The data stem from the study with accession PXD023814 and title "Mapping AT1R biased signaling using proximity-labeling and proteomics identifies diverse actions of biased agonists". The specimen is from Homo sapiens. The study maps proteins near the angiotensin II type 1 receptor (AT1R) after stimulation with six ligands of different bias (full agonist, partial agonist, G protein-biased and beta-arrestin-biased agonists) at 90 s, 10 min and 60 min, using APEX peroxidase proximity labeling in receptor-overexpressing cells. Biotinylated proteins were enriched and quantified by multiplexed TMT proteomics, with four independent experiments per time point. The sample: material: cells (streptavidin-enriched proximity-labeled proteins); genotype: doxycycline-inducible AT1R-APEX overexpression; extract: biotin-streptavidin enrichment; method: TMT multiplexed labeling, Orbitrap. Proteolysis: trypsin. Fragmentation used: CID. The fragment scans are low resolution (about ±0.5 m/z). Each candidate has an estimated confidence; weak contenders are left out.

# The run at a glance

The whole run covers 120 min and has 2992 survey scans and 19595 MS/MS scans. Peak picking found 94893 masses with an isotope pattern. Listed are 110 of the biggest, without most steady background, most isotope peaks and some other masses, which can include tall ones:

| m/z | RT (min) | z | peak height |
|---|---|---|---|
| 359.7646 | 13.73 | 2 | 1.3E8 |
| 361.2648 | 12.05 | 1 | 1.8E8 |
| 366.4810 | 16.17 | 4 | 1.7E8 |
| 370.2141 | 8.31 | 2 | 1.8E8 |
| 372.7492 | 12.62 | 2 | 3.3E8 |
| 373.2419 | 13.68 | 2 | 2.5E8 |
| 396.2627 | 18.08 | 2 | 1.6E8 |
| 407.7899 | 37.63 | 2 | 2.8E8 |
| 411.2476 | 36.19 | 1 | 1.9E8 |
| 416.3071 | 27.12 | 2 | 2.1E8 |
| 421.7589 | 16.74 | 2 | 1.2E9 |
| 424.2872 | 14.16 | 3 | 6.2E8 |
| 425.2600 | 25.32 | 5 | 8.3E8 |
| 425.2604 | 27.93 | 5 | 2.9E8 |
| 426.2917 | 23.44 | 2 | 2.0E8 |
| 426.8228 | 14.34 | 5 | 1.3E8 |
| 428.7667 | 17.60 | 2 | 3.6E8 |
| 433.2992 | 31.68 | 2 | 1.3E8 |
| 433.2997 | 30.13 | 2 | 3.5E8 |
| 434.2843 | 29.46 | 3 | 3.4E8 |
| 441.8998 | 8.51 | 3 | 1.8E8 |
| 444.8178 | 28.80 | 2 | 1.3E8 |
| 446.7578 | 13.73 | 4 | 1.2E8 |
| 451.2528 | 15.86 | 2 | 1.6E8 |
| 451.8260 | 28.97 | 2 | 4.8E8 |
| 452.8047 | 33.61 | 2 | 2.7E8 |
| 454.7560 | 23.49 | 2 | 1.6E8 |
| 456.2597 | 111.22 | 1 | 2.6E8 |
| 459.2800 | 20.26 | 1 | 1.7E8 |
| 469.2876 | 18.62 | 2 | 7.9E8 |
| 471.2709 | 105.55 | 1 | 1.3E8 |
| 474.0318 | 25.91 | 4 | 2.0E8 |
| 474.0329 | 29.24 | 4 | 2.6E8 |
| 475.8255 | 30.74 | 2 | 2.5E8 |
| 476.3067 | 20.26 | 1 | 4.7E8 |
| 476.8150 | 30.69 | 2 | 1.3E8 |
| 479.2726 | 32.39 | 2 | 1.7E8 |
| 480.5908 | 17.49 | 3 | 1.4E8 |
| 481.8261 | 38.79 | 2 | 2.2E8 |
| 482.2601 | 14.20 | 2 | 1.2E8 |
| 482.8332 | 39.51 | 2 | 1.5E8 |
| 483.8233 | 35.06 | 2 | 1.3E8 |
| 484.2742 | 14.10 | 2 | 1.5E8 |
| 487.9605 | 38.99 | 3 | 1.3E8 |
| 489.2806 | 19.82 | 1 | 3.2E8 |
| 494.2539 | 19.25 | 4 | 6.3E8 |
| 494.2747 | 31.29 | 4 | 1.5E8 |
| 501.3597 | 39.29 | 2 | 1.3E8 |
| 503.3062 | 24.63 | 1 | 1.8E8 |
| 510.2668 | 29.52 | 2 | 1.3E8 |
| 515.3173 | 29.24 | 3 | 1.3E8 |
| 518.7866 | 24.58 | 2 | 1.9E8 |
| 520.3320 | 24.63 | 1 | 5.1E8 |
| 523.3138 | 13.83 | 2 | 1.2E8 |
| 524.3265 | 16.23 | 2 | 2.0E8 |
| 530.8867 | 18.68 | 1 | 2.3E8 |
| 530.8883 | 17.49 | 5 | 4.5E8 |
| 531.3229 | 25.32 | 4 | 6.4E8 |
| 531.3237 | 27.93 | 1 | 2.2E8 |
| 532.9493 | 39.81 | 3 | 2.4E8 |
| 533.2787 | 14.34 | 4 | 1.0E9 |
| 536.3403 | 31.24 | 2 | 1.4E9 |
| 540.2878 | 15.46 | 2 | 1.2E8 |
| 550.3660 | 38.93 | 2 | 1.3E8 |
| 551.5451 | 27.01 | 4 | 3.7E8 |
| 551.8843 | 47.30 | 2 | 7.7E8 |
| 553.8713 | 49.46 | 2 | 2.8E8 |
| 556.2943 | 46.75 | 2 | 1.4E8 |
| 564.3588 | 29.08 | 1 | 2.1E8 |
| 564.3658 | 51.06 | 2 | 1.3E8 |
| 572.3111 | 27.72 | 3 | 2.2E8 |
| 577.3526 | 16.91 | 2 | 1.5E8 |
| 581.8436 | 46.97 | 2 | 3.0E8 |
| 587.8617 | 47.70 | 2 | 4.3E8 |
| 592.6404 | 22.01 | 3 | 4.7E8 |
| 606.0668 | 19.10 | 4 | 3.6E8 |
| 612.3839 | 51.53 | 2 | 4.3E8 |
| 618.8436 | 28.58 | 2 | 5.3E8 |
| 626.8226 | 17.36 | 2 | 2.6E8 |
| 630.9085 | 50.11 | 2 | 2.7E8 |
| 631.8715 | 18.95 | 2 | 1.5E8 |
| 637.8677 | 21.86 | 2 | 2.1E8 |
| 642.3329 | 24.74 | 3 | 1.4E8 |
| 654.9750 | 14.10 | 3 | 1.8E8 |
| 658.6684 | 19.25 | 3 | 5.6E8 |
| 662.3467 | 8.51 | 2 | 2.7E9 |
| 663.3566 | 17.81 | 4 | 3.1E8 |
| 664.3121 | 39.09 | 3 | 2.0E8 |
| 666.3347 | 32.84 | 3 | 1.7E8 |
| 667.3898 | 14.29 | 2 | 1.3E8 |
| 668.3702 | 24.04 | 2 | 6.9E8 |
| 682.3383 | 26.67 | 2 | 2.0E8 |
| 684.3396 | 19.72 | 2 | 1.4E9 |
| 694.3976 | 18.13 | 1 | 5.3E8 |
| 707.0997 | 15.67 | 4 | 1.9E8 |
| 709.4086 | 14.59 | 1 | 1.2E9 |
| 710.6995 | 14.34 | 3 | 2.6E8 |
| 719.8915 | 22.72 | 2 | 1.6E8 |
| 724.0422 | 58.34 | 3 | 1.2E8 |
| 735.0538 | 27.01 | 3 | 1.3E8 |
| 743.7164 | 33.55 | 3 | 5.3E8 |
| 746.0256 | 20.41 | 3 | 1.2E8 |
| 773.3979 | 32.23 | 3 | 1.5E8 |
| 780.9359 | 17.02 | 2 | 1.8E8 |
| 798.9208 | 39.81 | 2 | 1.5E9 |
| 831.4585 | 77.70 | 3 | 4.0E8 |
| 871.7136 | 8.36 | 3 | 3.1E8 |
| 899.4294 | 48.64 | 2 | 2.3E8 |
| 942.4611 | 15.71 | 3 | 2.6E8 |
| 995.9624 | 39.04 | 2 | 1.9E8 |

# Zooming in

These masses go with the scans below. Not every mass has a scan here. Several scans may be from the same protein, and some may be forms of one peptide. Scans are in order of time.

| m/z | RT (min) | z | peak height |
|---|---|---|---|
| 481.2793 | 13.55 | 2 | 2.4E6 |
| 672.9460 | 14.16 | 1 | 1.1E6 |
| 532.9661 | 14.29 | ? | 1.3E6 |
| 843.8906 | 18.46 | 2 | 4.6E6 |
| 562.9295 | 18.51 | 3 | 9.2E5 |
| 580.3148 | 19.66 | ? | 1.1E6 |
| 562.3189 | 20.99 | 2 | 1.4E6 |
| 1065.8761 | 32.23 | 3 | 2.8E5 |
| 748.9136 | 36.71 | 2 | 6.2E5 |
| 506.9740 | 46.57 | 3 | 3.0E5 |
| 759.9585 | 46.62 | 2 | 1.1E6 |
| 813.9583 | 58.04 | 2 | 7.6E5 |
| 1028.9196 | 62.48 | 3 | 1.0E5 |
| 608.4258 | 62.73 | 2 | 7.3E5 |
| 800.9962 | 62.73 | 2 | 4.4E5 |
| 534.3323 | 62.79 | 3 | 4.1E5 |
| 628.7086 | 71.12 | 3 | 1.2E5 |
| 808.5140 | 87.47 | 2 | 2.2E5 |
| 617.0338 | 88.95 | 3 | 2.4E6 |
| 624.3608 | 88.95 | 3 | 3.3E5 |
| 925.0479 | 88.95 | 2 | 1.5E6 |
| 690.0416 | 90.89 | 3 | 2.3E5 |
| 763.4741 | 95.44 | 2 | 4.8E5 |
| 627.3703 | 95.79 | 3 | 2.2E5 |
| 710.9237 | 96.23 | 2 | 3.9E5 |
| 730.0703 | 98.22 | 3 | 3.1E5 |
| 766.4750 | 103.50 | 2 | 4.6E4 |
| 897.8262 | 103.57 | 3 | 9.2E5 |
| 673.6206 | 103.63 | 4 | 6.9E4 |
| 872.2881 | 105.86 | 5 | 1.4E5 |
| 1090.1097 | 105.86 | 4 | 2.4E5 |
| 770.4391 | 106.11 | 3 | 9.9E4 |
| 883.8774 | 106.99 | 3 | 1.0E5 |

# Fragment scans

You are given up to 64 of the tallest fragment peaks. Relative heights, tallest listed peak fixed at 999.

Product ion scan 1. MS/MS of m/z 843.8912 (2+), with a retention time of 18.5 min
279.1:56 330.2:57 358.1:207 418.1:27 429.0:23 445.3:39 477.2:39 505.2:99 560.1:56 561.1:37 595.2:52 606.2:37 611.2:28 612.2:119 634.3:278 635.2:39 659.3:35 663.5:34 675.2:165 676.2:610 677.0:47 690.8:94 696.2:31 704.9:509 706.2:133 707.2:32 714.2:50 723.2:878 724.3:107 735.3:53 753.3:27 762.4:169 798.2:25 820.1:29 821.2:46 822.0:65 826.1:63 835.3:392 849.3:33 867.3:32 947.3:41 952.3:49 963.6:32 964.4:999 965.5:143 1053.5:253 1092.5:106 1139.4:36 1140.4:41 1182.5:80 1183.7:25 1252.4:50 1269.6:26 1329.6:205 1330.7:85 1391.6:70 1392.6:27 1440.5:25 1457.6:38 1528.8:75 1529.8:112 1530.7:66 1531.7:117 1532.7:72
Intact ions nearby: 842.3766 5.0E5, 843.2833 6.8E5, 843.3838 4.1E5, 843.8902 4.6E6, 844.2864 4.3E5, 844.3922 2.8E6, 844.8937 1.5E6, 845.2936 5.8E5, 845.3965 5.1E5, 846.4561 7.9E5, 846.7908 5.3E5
Top hit: [TMT6plex]-QFETNDQC[Carbamidomethyl]RPY
Estimated confidence: 99%
Source protein: Sulfate transporter (SLC26A2, P50443)
Matched peaks: 279.1 y2; 330.2 a1; 358.1 b1; 418.1 y3-17; 477.2 a2; 505.2 b2; 595.2 y4; 606.2 a3; 634.3 b3; 635.2 b3 13C; 704.9 b9^2+; 706.2 y5-17; 707.2 y5-17 13C; 723.2 y5; 724.3 y5 13C; 735.3 b4; 821.2 y6-17; 849.3 b5; 947.3 b6-17; 952.3 y7; 964.4 b6; 965.5 b6 13C; 1053.5 y8; 1092.5 b7; 1182.5 y9; 1252.4 b8; 1329.6 y10; 1330.7 y10 13C; 1391.6 b9-17; 1392.6 b9-17 13C

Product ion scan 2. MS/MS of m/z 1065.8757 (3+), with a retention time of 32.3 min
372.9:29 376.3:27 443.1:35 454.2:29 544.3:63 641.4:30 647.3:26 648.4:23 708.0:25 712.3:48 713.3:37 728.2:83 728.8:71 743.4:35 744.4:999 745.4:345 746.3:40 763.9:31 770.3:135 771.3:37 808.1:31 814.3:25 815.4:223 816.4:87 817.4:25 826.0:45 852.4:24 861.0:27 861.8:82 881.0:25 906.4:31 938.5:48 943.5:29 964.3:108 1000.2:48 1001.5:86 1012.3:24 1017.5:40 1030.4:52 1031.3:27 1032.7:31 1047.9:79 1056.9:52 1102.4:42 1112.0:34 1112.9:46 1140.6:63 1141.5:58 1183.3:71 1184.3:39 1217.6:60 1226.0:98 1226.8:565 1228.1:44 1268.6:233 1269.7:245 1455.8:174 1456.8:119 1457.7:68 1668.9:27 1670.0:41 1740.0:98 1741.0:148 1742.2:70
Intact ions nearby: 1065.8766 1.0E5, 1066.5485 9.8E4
Top hit: [TMT6plex]-AAATPEPAMAQPDSTAPEGATGQAPPSSK[TMT6plex] via the M+1 peak
Estimated confidence: 98%
Source protein: CaM kinase-like vesicle-associated protein (CAMKV, Q8NCB2)
Matched peaks: 372.9 y5^2+; 376.3 y1; 443.1 b3; 544.3 b4; 641.4 b5; 647.3 y4; 728.2 y13^2+; 744.4 y5; 745.4 y5 13C; 763.9 y14^2+; 770.3 b6; 771.3 b6 13C; 815.4 y6; 816.4 y6 13C; 826.0 b15-18^2+; 861.8 b16-18^2+ or b16-17^2+; 938.5 b8; 943.5 y7; 964.3 y18^2+; 1140.6 b10; 1226.0 b24^2+; 1268.6 b11; 1455.8 y13; 1456.8 y13 13C; 1668.9 b15; 1740.0 b16

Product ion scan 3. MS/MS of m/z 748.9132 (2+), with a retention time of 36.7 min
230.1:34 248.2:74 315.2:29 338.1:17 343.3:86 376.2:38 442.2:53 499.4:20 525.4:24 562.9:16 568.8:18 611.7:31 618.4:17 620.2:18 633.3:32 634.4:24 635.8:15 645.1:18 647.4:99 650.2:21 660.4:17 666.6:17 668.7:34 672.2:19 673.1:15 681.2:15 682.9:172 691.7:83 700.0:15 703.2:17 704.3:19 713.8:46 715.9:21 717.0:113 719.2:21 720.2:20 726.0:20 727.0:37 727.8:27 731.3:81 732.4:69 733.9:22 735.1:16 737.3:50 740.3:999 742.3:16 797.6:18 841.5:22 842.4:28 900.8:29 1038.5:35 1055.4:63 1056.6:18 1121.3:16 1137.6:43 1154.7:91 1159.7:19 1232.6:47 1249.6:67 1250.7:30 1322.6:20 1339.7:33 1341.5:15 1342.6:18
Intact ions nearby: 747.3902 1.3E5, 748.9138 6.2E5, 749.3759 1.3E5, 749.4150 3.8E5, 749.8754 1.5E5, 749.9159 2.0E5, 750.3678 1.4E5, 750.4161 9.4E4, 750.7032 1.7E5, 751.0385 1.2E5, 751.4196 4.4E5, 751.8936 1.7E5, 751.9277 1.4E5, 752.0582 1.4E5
Top hit: no confident match

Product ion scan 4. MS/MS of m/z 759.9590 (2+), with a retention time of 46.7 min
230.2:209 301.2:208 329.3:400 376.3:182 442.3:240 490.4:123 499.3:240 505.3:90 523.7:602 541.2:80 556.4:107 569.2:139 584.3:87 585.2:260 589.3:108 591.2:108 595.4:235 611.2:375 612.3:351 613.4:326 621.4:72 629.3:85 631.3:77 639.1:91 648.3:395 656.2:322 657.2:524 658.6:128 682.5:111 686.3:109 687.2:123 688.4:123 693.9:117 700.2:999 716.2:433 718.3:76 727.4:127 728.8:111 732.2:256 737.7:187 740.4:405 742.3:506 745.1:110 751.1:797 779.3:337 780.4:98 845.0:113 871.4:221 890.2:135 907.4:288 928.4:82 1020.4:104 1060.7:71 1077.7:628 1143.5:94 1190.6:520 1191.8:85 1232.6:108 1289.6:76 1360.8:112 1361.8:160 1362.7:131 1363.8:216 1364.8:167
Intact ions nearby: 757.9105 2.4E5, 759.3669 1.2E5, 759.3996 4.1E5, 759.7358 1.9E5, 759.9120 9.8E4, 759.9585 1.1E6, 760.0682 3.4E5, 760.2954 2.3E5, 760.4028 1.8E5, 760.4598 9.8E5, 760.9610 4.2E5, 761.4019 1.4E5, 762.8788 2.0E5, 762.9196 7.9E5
Top hit: [TMT6plex]-VIGLQMGTNK[TMT6plex]
Estimated confidence: 99%
Source protein: Calponin-3 (CNN3, Q15417) (or a close relative)
Matched peaks: 301.2 a1; 329.3 b1; 376.3 y1; 442.3 b2; 490.4 y2; 499.3 b3; 584.3 a4; 591.2 y3; 631.3 y4-17; 648.3 y4; 740.4 b5; 751.1 prec-18^2+; 779.3 y5; 780.4 y5 13C; 871.4 b6; 907.4 y6; 928.4 b7; 1020.4 y7; 1060.7 y8-17; 1143.5 b9; 1190.6 y9; 1191.8 y9 13C

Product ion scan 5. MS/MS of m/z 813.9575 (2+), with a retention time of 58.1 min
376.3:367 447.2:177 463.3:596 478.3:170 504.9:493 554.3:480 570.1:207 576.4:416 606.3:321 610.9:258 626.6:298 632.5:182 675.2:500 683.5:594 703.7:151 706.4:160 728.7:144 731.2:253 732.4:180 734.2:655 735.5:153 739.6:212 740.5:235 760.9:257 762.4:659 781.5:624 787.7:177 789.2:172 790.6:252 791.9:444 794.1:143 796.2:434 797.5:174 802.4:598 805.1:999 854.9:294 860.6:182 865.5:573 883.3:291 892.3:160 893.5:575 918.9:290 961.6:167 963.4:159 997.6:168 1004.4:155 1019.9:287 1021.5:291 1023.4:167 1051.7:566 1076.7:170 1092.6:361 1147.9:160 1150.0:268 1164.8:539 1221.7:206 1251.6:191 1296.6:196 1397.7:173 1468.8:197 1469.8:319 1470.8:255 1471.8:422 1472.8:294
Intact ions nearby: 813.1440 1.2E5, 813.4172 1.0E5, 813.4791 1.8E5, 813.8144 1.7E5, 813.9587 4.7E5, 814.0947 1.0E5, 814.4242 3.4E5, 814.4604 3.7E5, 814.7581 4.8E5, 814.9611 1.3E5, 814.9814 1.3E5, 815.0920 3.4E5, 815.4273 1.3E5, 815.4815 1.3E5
Top hit: [TMT6plex]-TFQQMWISK[TMT6plex]
Estimated confidence: 99%
Source protein: Actin, cytoplasmic 2 (ACTG1, P63261) (or a close relative)
Matched peaks: 376.3 y1; 447.2 y5^2+; 463.3 y2; 478.3 b2; 576.4 y3; 606.3 b3; 706.4 a4; 734.2 b4; 762.4 y4; 805.1 prec-18^2+; 865.5 b5; 893.5 y5; 1021.5 y6; 1051.7 b6; 1164.8 b7; 1251.6 b8; 1296.6 y8

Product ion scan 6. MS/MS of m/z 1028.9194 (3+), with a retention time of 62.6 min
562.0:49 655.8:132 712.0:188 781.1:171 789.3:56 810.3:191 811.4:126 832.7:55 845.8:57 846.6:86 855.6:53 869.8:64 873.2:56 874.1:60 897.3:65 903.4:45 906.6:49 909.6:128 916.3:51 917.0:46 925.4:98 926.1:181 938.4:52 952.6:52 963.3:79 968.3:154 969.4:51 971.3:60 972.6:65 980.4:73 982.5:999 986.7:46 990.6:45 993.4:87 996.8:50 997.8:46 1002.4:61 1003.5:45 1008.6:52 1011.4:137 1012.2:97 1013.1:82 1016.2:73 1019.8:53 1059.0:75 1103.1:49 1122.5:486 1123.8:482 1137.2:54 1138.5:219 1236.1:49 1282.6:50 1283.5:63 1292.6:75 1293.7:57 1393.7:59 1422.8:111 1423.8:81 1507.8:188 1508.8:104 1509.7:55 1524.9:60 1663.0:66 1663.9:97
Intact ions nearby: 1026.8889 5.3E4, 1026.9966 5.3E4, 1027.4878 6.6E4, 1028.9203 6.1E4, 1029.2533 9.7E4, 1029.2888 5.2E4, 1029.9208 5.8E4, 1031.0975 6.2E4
Top hit: [TMT6plex]-RPASTAGLPTAGLPTATGLPSGAPPGVATIR
Estimated confidence: 90%
Source protein: Protein MTSS 2 (MTSS2, Q765P7)
Matched peaks: 655.8 b12^2+; 712.0 b13^2+; 810.3 y8; 811.4 y8 13C; 846.6 b16^2+; 925.4 b18^2+; 938.4 y10; 952.6 y21^2+; 982.5 b19^2+; 1122.5 y12; 1138.5 b23^2+; 1393.7 y15; 1422.8 b13; 1423.8 b13 13C; 1663.0 y18

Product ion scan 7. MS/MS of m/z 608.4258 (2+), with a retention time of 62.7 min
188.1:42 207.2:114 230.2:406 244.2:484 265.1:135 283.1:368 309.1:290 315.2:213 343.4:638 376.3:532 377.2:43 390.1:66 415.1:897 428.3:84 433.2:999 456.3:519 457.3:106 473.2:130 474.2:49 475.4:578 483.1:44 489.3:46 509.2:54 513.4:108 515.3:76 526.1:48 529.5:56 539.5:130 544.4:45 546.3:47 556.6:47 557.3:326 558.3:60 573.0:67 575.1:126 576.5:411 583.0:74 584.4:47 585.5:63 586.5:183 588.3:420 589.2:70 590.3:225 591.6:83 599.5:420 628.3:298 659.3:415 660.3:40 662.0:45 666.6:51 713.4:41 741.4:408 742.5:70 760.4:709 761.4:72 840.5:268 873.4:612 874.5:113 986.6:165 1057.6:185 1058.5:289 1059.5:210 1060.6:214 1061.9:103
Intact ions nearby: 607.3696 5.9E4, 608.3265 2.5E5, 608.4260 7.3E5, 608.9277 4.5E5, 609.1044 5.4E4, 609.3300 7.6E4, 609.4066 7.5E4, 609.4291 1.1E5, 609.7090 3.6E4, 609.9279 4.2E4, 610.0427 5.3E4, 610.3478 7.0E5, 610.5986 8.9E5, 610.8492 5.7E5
Top hit: [TMT6plex]-LLTAIVK[TMT6plex]
Estimated confidence: 99%
Source protein: AP-2 complex subunit beta (AP2B1, P63010) (or a close relative)
Matched peaks: 315.2 a1; 343.4 b1; 376.3 y1; 377.2 y1 13C; 428.3 a2; 456.3 b2; 475.4 y2; 557.3 b3; 558.3 b3 13C; 588.3 y3; 589.2 y3 13C; 599.5 prec-18^2+; 628.3 b4; 659.3 y4; 660.3 y4 13C; 713.4 a5; 741.4 b5; 760.4 y5; 761.4 y5 13C; 840.5 b6; 873.4 y6; 874.5 y6 13C

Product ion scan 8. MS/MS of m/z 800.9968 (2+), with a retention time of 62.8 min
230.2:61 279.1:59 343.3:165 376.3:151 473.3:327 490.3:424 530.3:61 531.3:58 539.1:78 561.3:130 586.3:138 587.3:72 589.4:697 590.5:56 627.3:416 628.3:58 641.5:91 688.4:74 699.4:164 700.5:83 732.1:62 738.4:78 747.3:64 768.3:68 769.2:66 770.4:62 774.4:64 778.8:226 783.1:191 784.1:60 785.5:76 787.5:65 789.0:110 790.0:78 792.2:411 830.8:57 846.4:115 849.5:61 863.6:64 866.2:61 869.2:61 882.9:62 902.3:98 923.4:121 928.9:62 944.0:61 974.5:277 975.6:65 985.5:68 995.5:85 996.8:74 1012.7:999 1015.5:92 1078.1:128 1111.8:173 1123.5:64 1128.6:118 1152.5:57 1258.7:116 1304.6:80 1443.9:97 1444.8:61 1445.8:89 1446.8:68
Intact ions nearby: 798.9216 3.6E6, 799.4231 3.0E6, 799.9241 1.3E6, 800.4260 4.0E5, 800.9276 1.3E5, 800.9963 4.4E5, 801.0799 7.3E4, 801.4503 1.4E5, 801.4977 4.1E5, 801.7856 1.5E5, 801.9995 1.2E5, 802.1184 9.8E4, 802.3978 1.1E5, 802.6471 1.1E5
Top hit: [TMT6plex]-ATLAIFQPPGK[TMT6plex]
Estimated confidence: 90%
Source protein: Voltage-dependent calcium channel beta subunit-associated regulatory protein (CBARP, Q8N350)
Matched peaks: 376.3 y1; 530.3 y3; 586.3 b4; 627.3 y4; 628.3 y4 13C; 699.4 b5; 700.5 b5 13C; 738.4 y5-17; 792.2 prec-18^2+; 846.4 b6; 902.3 y6; 974.5 b7; 975.6 b7 13C; 1015.5 y7

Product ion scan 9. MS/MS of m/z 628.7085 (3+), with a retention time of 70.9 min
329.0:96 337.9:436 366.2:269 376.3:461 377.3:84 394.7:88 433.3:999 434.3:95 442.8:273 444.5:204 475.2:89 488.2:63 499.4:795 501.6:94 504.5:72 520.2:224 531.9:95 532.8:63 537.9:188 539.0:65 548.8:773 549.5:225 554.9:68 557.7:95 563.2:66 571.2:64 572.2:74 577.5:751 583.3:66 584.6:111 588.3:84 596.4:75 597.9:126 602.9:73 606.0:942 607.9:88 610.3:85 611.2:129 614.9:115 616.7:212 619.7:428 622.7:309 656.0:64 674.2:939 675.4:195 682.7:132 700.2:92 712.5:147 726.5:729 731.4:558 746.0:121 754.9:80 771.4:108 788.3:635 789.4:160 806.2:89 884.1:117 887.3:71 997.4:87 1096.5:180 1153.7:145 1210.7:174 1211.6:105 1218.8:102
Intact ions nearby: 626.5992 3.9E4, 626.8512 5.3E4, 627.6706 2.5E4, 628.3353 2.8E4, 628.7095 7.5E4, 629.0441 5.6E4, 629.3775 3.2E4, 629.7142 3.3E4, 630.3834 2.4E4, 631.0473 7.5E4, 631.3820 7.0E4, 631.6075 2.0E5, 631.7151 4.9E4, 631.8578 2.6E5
Top hit: [TMT6plex]-GAAWGVLLVGGPGSGK[TMT6plex]
Estimated confidence: 99%
Source protein: Ankyrin repeat domain-containing protein 50 (ANKRD50, Q9ULJ7)
Matched peaks: 337.9 y5^2+; 366.2 y6^2+; 376.3 y1; 377.3 y1 13C; 394.7 y7^2+; 433.3 y2; 434.3 y2 13C; 444.5 y8^2+; 499.4 b8^2+; 520.2 y3; 548.8 b9^2+; 557.7 y10^2+; 577.5 b10^2+ or y4; 606.0 b11^2+; 622.7 prec-18^3+; 674.2 y5; 675.4 y5 13C; 726.5 b14^2+; 731.4 y6; 746.0 b15-18^2+; 754.9 b15^2+ or y14-18^2+; 771.4 b6; 788.3 y7; 789.4 y7 13C; 887.3 y8; 997.4 b8; 1096.5 b9 or y10-17; 1153.7 b10; 1210.7 b11; 1211.6 b11 13C

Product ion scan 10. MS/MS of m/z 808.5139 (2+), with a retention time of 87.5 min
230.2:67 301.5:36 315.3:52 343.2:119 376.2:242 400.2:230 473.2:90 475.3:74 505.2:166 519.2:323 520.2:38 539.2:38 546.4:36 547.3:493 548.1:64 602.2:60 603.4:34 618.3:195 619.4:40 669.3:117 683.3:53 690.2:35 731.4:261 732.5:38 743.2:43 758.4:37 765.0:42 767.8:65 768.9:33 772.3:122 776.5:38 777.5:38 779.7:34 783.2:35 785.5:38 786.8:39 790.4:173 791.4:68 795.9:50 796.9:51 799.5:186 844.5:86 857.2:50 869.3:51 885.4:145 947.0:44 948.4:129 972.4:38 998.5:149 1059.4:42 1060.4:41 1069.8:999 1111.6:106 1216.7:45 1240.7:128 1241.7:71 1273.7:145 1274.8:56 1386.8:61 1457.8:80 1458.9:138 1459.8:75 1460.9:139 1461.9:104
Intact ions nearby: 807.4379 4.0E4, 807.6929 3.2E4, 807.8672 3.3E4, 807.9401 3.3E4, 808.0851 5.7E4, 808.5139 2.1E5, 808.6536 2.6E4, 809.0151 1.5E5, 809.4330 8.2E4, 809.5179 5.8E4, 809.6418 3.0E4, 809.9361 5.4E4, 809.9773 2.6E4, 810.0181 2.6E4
Top hit: [TMT6plex]-LGFPQILLEK[TMT6plex]
Estimated confidence: 99%
Source protein: Rho GTPase-activating protein 39 (ARHGAP39, Q9C0H5)
Matched peaks: 343.2 b1; 376.2 y1; 400.2 b2; 505.2 y2; 519.2 a3; 547.3 b3; 548.1 b3 13C; 618.3 y3; 619.4 y3 13C; 731.4 y4; 732.5 y4 13C; 772.3 b5; 799.5 prec-18^2+; 844.5 y5; 885.4 b6; 972.4 y6; 998.5 b7; 1069.8 y7; 1111.6 b8; 1216.7 y8; 1240.7 b9; 1241.7 b9 13C; 1273.7 y9; 1274.8 y9 13C

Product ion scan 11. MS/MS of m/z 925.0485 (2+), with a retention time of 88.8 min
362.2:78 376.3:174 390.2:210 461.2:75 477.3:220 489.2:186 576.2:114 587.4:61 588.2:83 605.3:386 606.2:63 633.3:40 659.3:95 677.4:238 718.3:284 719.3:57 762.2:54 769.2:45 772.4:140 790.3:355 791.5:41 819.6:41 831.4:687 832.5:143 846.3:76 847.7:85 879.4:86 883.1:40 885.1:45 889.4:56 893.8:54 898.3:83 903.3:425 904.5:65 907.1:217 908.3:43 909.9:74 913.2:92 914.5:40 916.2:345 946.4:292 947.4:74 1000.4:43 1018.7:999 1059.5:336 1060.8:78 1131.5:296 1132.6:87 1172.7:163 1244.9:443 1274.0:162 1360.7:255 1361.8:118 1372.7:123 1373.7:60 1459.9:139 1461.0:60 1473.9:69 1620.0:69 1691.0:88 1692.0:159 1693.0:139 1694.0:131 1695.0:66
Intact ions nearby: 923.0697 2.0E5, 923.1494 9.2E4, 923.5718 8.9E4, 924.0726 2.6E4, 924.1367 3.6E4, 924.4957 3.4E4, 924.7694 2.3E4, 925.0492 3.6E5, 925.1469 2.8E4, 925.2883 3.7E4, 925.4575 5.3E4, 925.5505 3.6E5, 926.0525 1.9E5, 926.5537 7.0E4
Top hit: [TMT6plex]-C[Carbamidomethyl]VSTLLDLIQTK[TMT6plex]
Estimated confidence: 99%
Source protein: AP-2 complex subunit beta (AP2B1, P63010) (or a close relative)
Matched peaks: 362.2 a1; 376.3 y1; 390.2 b1; 461.2 a2; 477.3 y2; 489.2 b2; 576.2 b3; 588.2 y3-17; 605.3 y3; 606.2 y3 13C; 659.3 b4-18; 677.4 b4; 718.3 y4; 719.3 y4 13C; 772.4 b5-18; 790.3 b5; 791.5 b5 13C; 831.4 y5; 832.5 y5 13C; 903.3 b6; 916.2 prec-18^2+; 946.4 y6; 947.4 y6 13C; 1000.4 b7-18; 1059.5 y7; 1131.5 b8; 1132.6 b8 13C; 1172.7 y8; 1360.7 y10; 1361.8 y10 13C; 1372.7 b10; 1373.7 b10 13C; 1459.9 y11; 1461.0 y11 13C; 1473.9 b11

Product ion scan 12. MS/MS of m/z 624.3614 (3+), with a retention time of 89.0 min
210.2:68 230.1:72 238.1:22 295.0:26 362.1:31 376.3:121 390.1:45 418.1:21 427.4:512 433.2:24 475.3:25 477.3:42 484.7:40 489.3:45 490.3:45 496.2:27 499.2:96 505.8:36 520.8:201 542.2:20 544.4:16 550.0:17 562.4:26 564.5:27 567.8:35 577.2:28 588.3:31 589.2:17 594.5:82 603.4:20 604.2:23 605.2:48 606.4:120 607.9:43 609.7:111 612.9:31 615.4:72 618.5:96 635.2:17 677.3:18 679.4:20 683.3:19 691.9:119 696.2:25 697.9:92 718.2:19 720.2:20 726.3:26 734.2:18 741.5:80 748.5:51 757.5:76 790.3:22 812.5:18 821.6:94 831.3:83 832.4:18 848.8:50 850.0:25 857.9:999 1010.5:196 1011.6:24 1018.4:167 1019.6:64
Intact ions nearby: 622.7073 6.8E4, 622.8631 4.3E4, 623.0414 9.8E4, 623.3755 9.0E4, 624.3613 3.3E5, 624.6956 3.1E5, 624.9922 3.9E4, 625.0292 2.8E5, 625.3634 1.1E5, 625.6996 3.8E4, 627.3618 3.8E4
Compared with scan 11, the neutral mass is about 21.98 Da heavier. The peaks in common include scan 11's b1, b2, b4, b5, y1, y2, y3 and y5.
Top hit: [TMT6plex]-C[Carbamidomethyl]VSTLLDLIQTK[TMT6plex] plus a sodium ion in place of a proton (+21.982 Da), site not determined
Estimated confidence: 90%
Source protein: AP-2 complex subunit beta (AP2B1, P63010) (or a close relative)
Matched peaks: 362.1 a1; 376.3 y1; 390.1 b1; 477.3 y2; 484.7 y6^2+; 489.3 b2; 520.8 b7^2+; 577.2 b8^2+; 588.3 y3-17; 605.2 y3; 618.5 prec-18^3+; 677.3 b4; 691.9 y10^2+; 697.9 b10^2+; 741.5 y11^2+; 748.5 b11^2+; 790.3 b5; 831.3 y5; 832.4 y5 13C

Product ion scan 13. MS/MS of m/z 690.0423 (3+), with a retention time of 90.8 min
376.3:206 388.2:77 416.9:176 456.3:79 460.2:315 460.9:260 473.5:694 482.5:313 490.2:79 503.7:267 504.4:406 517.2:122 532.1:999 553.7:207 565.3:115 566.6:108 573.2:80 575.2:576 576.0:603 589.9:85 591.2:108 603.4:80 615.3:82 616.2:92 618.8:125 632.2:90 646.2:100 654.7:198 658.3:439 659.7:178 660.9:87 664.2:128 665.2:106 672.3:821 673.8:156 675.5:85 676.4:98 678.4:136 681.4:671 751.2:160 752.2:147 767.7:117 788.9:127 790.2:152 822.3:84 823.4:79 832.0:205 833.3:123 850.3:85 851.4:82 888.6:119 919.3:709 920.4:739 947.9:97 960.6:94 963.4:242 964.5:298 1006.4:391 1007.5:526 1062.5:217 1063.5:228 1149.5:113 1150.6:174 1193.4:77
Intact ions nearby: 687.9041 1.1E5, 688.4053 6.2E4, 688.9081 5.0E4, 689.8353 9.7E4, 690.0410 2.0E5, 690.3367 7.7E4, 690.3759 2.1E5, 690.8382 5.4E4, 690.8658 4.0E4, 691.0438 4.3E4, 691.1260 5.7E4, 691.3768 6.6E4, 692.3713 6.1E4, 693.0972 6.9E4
Top hit: [TMT6plex]-LIC[Carbamidomethyl]FSLVSPASFENVR
Estimated confidence: 99%
Source protein: Ras-related C3 botulinum toxin substrate 1 (RAC1, P63000) (or a close relative)
Matched peaks: 376.3 y6^2+; 388.2 y3; 456.3 b2; 460.2 y8^2+; 503.7 y9^2+; 517.2 y4; 553.7 y10^2+; 575.2 b8^2+; 616.2 b3; 646.2 y5-18; 664.2 y5; 751.2 y6; 822.3 y7; 832.0 b13-18^2+; 850.3 b5; 919.3 y8; 963.4 b6; 1006.4 y9; 1062.5 b7; 1149.5 b8

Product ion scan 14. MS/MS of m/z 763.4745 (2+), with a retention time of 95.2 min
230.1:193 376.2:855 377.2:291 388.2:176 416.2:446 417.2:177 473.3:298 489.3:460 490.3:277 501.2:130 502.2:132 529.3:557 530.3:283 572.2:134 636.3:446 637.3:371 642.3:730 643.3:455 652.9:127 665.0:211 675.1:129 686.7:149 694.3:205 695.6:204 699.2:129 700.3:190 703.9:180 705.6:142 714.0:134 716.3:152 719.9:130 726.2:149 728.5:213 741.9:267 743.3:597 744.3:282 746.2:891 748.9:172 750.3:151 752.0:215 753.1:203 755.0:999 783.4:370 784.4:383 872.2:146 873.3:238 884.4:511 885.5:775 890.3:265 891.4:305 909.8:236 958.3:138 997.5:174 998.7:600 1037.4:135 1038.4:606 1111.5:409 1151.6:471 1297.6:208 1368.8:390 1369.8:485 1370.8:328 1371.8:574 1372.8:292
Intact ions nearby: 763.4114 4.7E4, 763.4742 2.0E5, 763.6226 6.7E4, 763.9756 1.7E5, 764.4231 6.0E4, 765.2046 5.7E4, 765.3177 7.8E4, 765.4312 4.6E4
Top hit: [TMT6plex]-GELLTFFLK[TMT6plex]
Estimated confidence: 99%
Source protein: Adenylate cyclase type 3 (ADCY3, O60266)
Matched peaks: 376.2 y1; 377.2 y1 13C; 388.2 a2; 416.2 b2; 417.2 b2 13C; 489.3 y2; 501.2 a3; 529.3 b3; 636.3 y3; 642.3 b4; 743.3 b5; 744.3 b5 13C; 783.4 y4; 884.4 y5; 890.3 b6; 997.5 y6; 1037.4 b7

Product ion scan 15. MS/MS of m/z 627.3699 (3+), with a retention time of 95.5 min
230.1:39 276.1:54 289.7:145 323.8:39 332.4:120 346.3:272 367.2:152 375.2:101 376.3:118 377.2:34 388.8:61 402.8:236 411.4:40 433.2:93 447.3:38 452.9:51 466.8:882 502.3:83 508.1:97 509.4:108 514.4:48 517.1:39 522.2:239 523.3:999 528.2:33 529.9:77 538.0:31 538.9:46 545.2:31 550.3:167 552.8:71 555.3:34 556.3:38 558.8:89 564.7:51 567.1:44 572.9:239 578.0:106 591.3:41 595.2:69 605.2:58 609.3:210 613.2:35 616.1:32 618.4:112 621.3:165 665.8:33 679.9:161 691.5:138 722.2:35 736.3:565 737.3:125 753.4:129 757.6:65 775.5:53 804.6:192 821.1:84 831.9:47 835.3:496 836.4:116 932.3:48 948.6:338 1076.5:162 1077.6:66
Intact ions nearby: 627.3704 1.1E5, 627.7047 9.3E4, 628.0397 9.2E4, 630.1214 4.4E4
Top hit: [TMT6plex]-HPNILQLVDVFVTR
Estimated confidence: 99%
Source protein: CaM kinase-like vesicle-associated protein (CAMKV, Q8NCB2)
Matched peaks: 276.1 y2; 289.7 b3^2+; 346.3 b4^2+; 367.2 b1; 375.2 y3; 402.8 b5^2+; 466.8 b6^2+; 522.2 y4; 523.3 b7^2+; 538.9 y9^2+; 550.3 a3; 572.9 b8^2+; 595.2 y10^2+; 621.3 y5; 679.9 b10^2+; 736.3 y6; 737.3 y6 13C; 753.4 b11^2+; 757.6 y13^2+; 804.6 b5; 835.3 y7; 836.4 y7 13C; 948.6 y8; 1076.5 y9; 1077.6 y9 13C

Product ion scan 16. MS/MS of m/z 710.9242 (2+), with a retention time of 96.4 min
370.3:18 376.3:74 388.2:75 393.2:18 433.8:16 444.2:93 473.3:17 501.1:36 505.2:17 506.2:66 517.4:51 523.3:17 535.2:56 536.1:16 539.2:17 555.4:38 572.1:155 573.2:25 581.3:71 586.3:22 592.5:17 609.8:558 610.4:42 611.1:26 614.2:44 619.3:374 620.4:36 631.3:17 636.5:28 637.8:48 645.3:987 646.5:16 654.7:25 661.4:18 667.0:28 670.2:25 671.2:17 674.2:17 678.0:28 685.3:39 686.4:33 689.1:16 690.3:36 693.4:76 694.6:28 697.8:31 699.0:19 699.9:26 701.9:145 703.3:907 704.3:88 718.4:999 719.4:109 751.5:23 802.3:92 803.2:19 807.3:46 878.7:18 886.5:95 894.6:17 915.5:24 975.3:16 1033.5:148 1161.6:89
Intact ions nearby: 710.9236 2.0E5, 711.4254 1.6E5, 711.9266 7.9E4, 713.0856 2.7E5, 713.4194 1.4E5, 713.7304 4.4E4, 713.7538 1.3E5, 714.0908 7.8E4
Top hit: [TMT6plex]-YLLVPAFQGAL
Estimated confidence: 99%
Source protein: Immunoglobulin-binding protein 1 (IGBP1, P78318)
Matched peaks: 388.2 y4; 506.2 b2; 535.2 y5; 536.1 y5 13C; 619.3 b3; 620.4 b3 13C; 690.3 a4; 701.9 prec-18^2+; 703.3 y7; 704.3 y7 13C; 718.4 b4; 719.4 b4 13C; 802.3 y8; 803.2 y8 13C; 886.5 b6; 915.5 y9; 1033.5 b7; 1161.6 b8

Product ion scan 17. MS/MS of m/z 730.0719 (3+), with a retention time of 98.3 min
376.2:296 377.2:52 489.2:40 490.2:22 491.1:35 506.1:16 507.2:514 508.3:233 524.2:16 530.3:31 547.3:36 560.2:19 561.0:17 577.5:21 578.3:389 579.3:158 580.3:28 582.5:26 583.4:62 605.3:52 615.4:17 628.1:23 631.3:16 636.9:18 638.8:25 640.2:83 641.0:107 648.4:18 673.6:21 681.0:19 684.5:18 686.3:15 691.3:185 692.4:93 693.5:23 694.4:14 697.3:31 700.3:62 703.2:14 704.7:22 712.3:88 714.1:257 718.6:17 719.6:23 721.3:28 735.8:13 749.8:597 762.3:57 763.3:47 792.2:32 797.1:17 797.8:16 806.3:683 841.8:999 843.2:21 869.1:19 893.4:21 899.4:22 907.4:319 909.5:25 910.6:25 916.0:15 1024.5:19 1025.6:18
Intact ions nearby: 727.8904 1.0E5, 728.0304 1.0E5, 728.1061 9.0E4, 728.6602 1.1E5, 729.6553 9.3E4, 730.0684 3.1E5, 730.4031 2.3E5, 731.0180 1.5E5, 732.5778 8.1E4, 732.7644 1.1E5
Top hit: [TMT6plex]-WQHLADLADFALAMK[TMT6plex]
Estimated confidence: 99%
Source protein: Adenylate cyclase type 3 (ADCY3, O60266)
Matched peaks: 376.2 y1; 377.2 y1 13C; 489.2 y2-18; 507.2 y2; 508.3 y2 13C; 547.3 b7^2+; 578.3 y3; 579.3 y3 13C; 640.2 b9^2+; 691.3 y4; 692.4 y4 13C; 714.1 b10^2+; 749.8 b11^2+; 762.3 y5; 806.3 b12^2+; 841.8 b13^2+; 907.4 b14^2+; 909.5 y6; 1024.5 y7

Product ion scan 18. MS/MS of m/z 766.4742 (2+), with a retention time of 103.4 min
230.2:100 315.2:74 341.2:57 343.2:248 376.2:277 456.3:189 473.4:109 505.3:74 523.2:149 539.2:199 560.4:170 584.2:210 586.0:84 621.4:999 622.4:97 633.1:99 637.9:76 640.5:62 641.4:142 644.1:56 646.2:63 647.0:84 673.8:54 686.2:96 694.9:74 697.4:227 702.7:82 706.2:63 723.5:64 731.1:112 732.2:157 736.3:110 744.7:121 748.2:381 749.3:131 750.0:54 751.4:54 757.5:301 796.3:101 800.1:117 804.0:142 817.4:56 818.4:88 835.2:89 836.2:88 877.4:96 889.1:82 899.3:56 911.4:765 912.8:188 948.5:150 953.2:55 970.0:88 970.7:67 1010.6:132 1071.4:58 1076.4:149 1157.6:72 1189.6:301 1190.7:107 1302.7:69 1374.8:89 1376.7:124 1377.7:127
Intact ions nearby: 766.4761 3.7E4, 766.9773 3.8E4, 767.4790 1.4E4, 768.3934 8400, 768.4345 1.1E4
Compared with scan 15, the neutral mass is about 348.15 Da lighter. Recurring here: scan 15's y5, y6, y8 and y9. Moved by the same mass: that scan's b5 to 456.3 (b2 here).
Top hit: [TMT6plex]-ILQLVDVFVTR
Estimated confidence: 99%
Source protein: CaM kinase-like vesicle-associated protein (CAMKV, Q8NCB2)
Matched peaks: 315.2 a1; 343.2 b1; 456.3 b2; 505.3 y4-17; 584.2 b3; 621.4 y5; 622.4 y5 13C; 697.4 b4; 736.3 y6; 757.5 prec-18^2+; 817.4 y7-18; 818.4 y7-17; 911.4 b6; 948.5 y8; 1010.6 b7; 1076.4 y9; 1157.6 b8; 1189.6 y10; 1190.7 y10 13C

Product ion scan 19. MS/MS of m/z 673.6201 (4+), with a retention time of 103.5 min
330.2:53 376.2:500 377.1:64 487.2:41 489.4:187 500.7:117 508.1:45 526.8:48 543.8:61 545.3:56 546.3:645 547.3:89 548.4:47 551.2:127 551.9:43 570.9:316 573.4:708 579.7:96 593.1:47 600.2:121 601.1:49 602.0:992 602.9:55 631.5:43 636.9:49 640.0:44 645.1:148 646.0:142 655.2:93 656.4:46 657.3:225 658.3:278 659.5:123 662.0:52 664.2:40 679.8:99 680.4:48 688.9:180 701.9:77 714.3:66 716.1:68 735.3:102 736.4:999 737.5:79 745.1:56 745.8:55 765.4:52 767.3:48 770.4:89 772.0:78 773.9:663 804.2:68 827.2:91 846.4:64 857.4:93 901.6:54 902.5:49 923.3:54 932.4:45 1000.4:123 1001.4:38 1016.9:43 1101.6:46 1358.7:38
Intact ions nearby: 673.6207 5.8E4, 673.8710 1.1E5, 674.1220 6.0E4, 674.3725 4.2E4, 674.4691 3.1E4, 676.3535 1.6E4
Top hit: [TMT6plex]-NWIEEVTGMSIGPNFQLGLK[TMT6plex]
Estimated confidence: 99%
Source protein: Calponin-3 (CNN3, Q15417)
Matched peaks: 330.2 y4^2+; 376.2 y1; 377.1 y1 13C; 489.4 y2; 500.7 b6^2+; 546.3 y3; 547.3 y3 13C; 573.4 y8^2+; 579.7 b8^2+; 602.0 y9^2+; 658.3 y10^2+; 659.5 y4; 679.8 b10-18^2+; 688.9 b10^2+; 701.9 y11^2+; 736.4 b11-18^2+; 770.4 y5-17; 773.9 b12^2+; 846.4 y14^2+; 1000.4 b6; 1001.4 b6 13C; 1101.6 b7; 1358.7 b10-18

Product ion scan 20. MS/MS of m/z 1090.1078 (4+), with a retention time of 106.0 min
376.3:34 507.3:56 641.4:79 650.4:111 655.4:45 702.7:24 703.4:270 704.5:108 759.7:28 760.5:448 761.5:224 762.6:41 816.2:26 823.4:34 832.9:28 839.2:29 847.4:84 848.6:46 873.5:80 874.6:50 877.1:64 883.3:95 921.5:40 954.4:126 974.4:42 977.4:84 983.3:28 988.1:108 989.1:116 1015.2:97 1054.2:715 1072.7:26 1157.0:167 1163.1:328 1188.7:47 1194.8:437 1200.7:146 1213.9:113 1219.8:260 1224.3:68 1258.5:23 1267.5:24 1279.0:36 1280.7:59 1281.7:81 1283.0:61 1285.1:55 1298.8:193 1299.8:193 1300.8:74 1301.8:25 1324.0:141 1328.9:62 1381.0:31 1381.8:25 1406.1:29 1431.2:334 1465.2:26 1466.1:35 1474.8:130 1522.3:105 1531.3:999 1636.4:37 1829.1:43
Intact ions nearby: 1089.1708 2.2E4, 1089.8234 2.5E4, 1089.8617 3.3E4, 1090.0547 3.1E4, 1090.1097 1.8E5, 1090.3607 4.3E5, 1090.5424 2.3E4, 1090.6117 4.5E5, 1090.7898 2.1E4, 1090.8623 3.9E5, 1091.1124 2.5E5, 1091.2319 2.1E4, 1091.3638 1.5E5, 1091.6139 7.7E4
Top hit: [TMT6plex]-NSFGVIPSTPLAIHTPLMPNQSIDVSLPLNTLGPVMK[TMT6plex]
Estimated confidence: 90%
Source protein: AP-2 complex subunit beta (AP2B1, P63010)
Matched peaks: 376.3 y1; 507.3 y2; 650.4 y10^2+; 703.4 y4; 704.5 y4 13C; 760.5 y5; 761.5 y5 13C; 847.4 b6; 848.6 b6 13C; 873.5 y6; 874.6 y6 13C; 883.3 b15^2+; 988.1 b17^2+; 1280.7 y10-18; 1281.7 y10-17; 1298.8 y10; 1299.8 y10 13C; 1381.0 b24^2+

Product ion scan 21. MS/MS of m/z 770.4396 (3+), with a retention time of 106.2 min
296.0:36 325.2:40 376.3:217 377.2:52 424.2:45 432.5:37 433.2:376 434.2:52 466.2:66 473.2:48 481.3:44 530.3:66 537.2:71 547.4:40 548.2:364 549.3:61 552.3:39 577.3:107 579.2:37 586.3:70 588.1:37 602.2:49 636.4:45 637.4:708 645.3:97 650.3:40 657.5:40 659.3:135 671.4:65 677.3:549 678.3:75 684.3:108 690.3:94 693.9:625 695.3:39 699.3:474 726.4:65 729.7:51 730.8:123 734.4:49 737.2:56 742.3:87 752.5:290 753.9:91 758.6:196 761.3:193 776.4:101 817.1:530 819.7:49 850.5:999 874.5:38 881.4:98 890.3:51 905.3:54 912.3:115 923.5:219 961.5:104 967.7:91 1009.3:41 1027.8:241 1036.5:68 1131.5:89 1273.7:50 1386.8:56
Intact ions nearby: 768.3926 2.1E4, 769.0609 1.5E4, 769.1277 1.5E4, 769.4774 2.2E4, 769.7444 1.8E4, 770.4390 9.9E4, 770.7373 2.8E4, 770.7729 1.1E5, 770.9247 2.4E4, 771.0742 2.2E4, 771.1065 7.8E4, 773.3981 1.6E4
Top hit: [TMT6plex]-FSC[Carbamidomethyl]LIPLNVLFVEDGK[TMT6plex]
Estimated confidence: 99%
Source protein: AP-2 complex subunit beta (AP2B1, P63010)
Matched peaks: 376.3 y1; 433.2 y2; 434.2 y2 13C; 530.3 y3-18; 548.2 y3; 549.3 y3 13C; 588.1 b8^2+; 637.4 b9^2+; 659.3 y4-18; 677.3 y4; 678.3 y4 13C; 693.9 b10^2+; 730.8 y11^2+; 737.2 b4; 758.6 b11-18^2+ or y5-18; 776.4 y5; 817.1 b12^2+; 850.5 b5; 881.4 b13^2+; 923.5 y6 or y14^2+; 967.7 b15^2+; 1036.5 y7; 1273.7 b9; 1386.8 b10

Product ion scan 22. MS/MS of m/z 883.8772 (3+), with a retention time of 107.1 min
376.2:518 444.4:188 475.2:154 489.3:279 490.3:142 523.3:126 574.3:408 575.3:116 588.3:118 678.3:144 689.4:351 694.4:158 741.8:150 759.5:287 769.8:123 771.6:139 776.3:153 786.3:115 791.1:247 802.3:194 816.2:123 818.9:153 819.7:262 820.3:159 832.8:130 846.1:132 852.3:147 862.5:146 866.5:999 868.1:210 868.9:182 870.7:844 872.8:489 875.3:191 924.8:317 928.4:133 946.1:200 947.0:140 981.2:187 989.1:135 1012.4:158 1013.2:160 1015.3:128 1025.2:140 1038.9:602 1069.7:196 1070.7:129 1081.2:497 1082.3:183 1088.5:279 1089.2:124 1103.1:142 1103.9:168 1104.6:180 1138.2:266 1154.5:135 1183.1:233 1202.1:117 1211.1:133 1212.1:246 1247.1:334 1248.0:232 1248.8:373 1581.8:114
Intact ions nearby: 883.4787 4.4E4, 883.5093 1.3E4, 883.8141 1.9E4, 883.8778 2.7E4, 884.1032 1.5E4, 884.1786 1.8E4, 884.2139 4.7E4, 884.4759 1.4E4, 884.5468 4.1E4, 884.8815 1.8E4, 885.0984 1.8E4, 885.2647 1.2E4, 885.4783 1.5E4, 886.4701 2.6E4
Top hit: [TMT6plex]-VDC[Carbamidomethyl]TALRPVLILGPLLDVVK[TMT6plex]
Estimated confidence: 99%
Source protein: Disks large homolog 5 (DLG5, Q8TDM6)
Matched peaks: 376.2 y1; 444.4 b2; 475.2 y2; 523.3 b7^2+; 574.3 y3; 575.3 y3 13C; 678.3 b10^2+; 689.4 y4; 776.3 b5; 791.1 b12^2+; 802.3 y5; 819.7 b13^2+; 868.1 b14^2+; 924.8 b15^2+; 981.2 b16^2+; 1012.4 y7; 1038.9 b17^2+; 1069.7 y8; 1070.7 y8 13C; 1088.5 b18^2+; 1103.9 y18^2+; 1138.2 b19^2+

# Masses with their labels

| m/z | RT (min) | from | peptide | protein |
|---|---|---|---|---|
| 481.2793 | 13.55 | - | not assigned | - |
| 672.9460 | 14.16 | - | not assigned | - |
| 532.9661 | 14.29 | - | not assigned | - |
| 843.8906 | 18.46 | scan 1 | [TMT6plex]-QFETNDQC[Carbamidomethyl]RPY | SLC26A2 |
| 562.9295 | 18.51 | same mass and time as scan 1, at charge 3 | [TMT6plex]-QFETNDQC[Carbamidomethyl]RPY | SLC26A2 |
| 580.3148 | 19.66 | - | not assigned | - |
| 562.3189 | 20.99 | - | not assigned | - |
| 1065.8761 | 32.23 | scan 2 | [TMT6plex]-AAATPEPAMAQPDSTAPEGATGQAPPSSK[TMT6plex] via the M+1 peak | CAMKV |
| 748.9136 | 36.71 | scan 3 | not assigned | - |
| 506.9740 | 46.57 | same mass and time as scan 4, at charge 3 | [TMT6plex]-VIGLQMGTNK[TMT6plex] | CNN3 (or a close relative) |
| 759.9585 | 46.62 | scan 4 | [TMT6plex]-VIGLQMGTNK[TMT6plex] | CNN3 (or a close relative) |
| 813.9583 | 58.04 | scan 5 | [TMT6plex]-TFQQMWISK[TMT6plex] | ACTG1 (or a close relative) |
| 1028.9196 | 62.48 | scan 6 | [TMT6plex]-RPASTAGLPTAGLPTATGLPSGAPPGVATIR | MTSS2 |
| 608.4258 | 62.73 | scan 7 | [TMT6plex]-LLTAIVK[TMT6plex] | AP2B1 (or a close relative) |
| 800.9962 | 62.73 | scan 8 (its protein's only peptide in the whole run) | [TMT6plex]-ATLAIFQPPGK[TMT6plex] | CBARP (rests on one peptide) |
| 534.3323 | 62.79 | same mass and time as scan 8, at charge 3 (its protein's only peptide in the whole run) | [TMT6plex]-ATLAIFQPPGK[TMT6plex] | CBARP (rests on one peptide) |
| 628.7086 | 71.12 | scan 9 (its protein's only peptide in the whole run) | [TMT6plex]-GAAWGVLLVGGPGSGK[TMT6plex] | ANKRD50 (rests on one peptide) |
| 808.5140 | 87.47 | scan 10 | [TMT6plex]-LGFPQILLEK[TMT6plex] | ARHGAP39 |
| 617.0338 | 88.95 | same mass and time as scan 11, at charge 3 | [TMT6plex]-C[Carbamidomethyl]VSTLLDLIQTK[TMT6plex] | AP2B1 (or a close relative) |
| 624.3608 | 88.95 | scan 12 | [TMT6plex]-C[Carbamidomethyl]VSTLLDLIQTK[TMT6plex] plus a sodium ion in place of a proton (+21.982 Da), site not determined | AP2B1 (or a close relative) |
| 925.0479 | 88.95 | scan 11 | [TMT6plex]-C[Carbamidomethyl]VSTLLDLIQTK[TMT6plex] | AP2B1 (or a close relative) |
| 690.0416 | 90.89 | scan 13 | [TMT6plex]-LIC[Carbamidomethyl]FSLVSPASFENVR | RAC1 (or a close relative) |
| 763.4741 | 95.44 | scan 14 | [TMT6plex]-GELLTFFLK[TMT6plex] | ADCY3 |
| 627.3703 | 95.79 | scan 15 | [TMT6plex]-HPNILQLVDVFVTR | CAMKV |
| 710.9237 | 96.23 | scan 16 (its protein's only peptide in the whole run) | [TMT6plex]-YLLVPAFQGAL | IGBP1 (rests on one peptide) |
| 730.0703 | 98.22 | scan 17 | [TMT6plex]-WQHLADLADFALAMK[TMT6plex] | ADCY3 |
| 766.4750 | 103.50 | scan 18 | [TMT6plex]-ILQLVDVFVTR | CAMKV |
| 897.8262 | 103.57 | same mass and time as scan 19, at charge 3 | [TMT6plex]-NWIEEVTGMSIGPNFQLGLK[TMT6plex] | CNN3 |
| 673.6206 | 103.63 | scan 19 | [TMT6plex]-NWIEEVTGMSIGPNFQLGLK[TMT6plex] | CNN3 |
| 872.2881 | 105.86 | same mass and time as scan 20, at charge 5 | [TMT6plex]-NSFGVIPSTPLAIHTPLMPNQSIDVSLPLNTLGPVMK[TMT6plex] | AP2B1 |
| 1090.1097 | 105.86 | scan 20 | [TMT6plex]-NSFGVIPSTPLAIHTPLMPNQSIDVSLPLNTLGPVMK[TMT6plex] | AP2B1 |
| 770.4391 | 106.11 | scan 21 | [TMT6plex]-FSC[Carbamidomethyl]LIPLNVLFVEDGK[TMT6plex] | AP2B1 |
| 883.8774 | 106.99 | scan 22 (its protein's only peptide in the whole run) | [TMT6plex]-VDC[Carbamidomethyl]TALRPVLILGPLLDVVK[TMT6plex] | DLG5 (rests on one peptide) |

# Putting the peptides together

- Scans 2, 15 and 18: 3 peptides of CaM kinase-like vesicle-associated protein (CAMKV, Q8NCB2). These scans cover residues 79-92 and 456-484 of its 501 residues.
- Scans 4 and 19: 2 peptides of Calponin-3 (CNN3, Q15417). These scans cover residues 34-53 and 163-172 of its 329 residues. 1 of the peptides could also come from a close relative.
- Scans 7, 11, 12, 20 and 21: 4 peptides of AP-2 complex subunit beta (AP2B1, P63010). These scans cover residues 391-402, 484-490, 760-796 and 816-831 of its 937 residues. 2 of the peptides could also come from a close relative.
- Scans 14 and 17: 2 peptides of Adenylate cyclase type 3 (ADCY3, O60266). These scans cover residues 1010-1024 and 1112-1120 of its 1144 residues.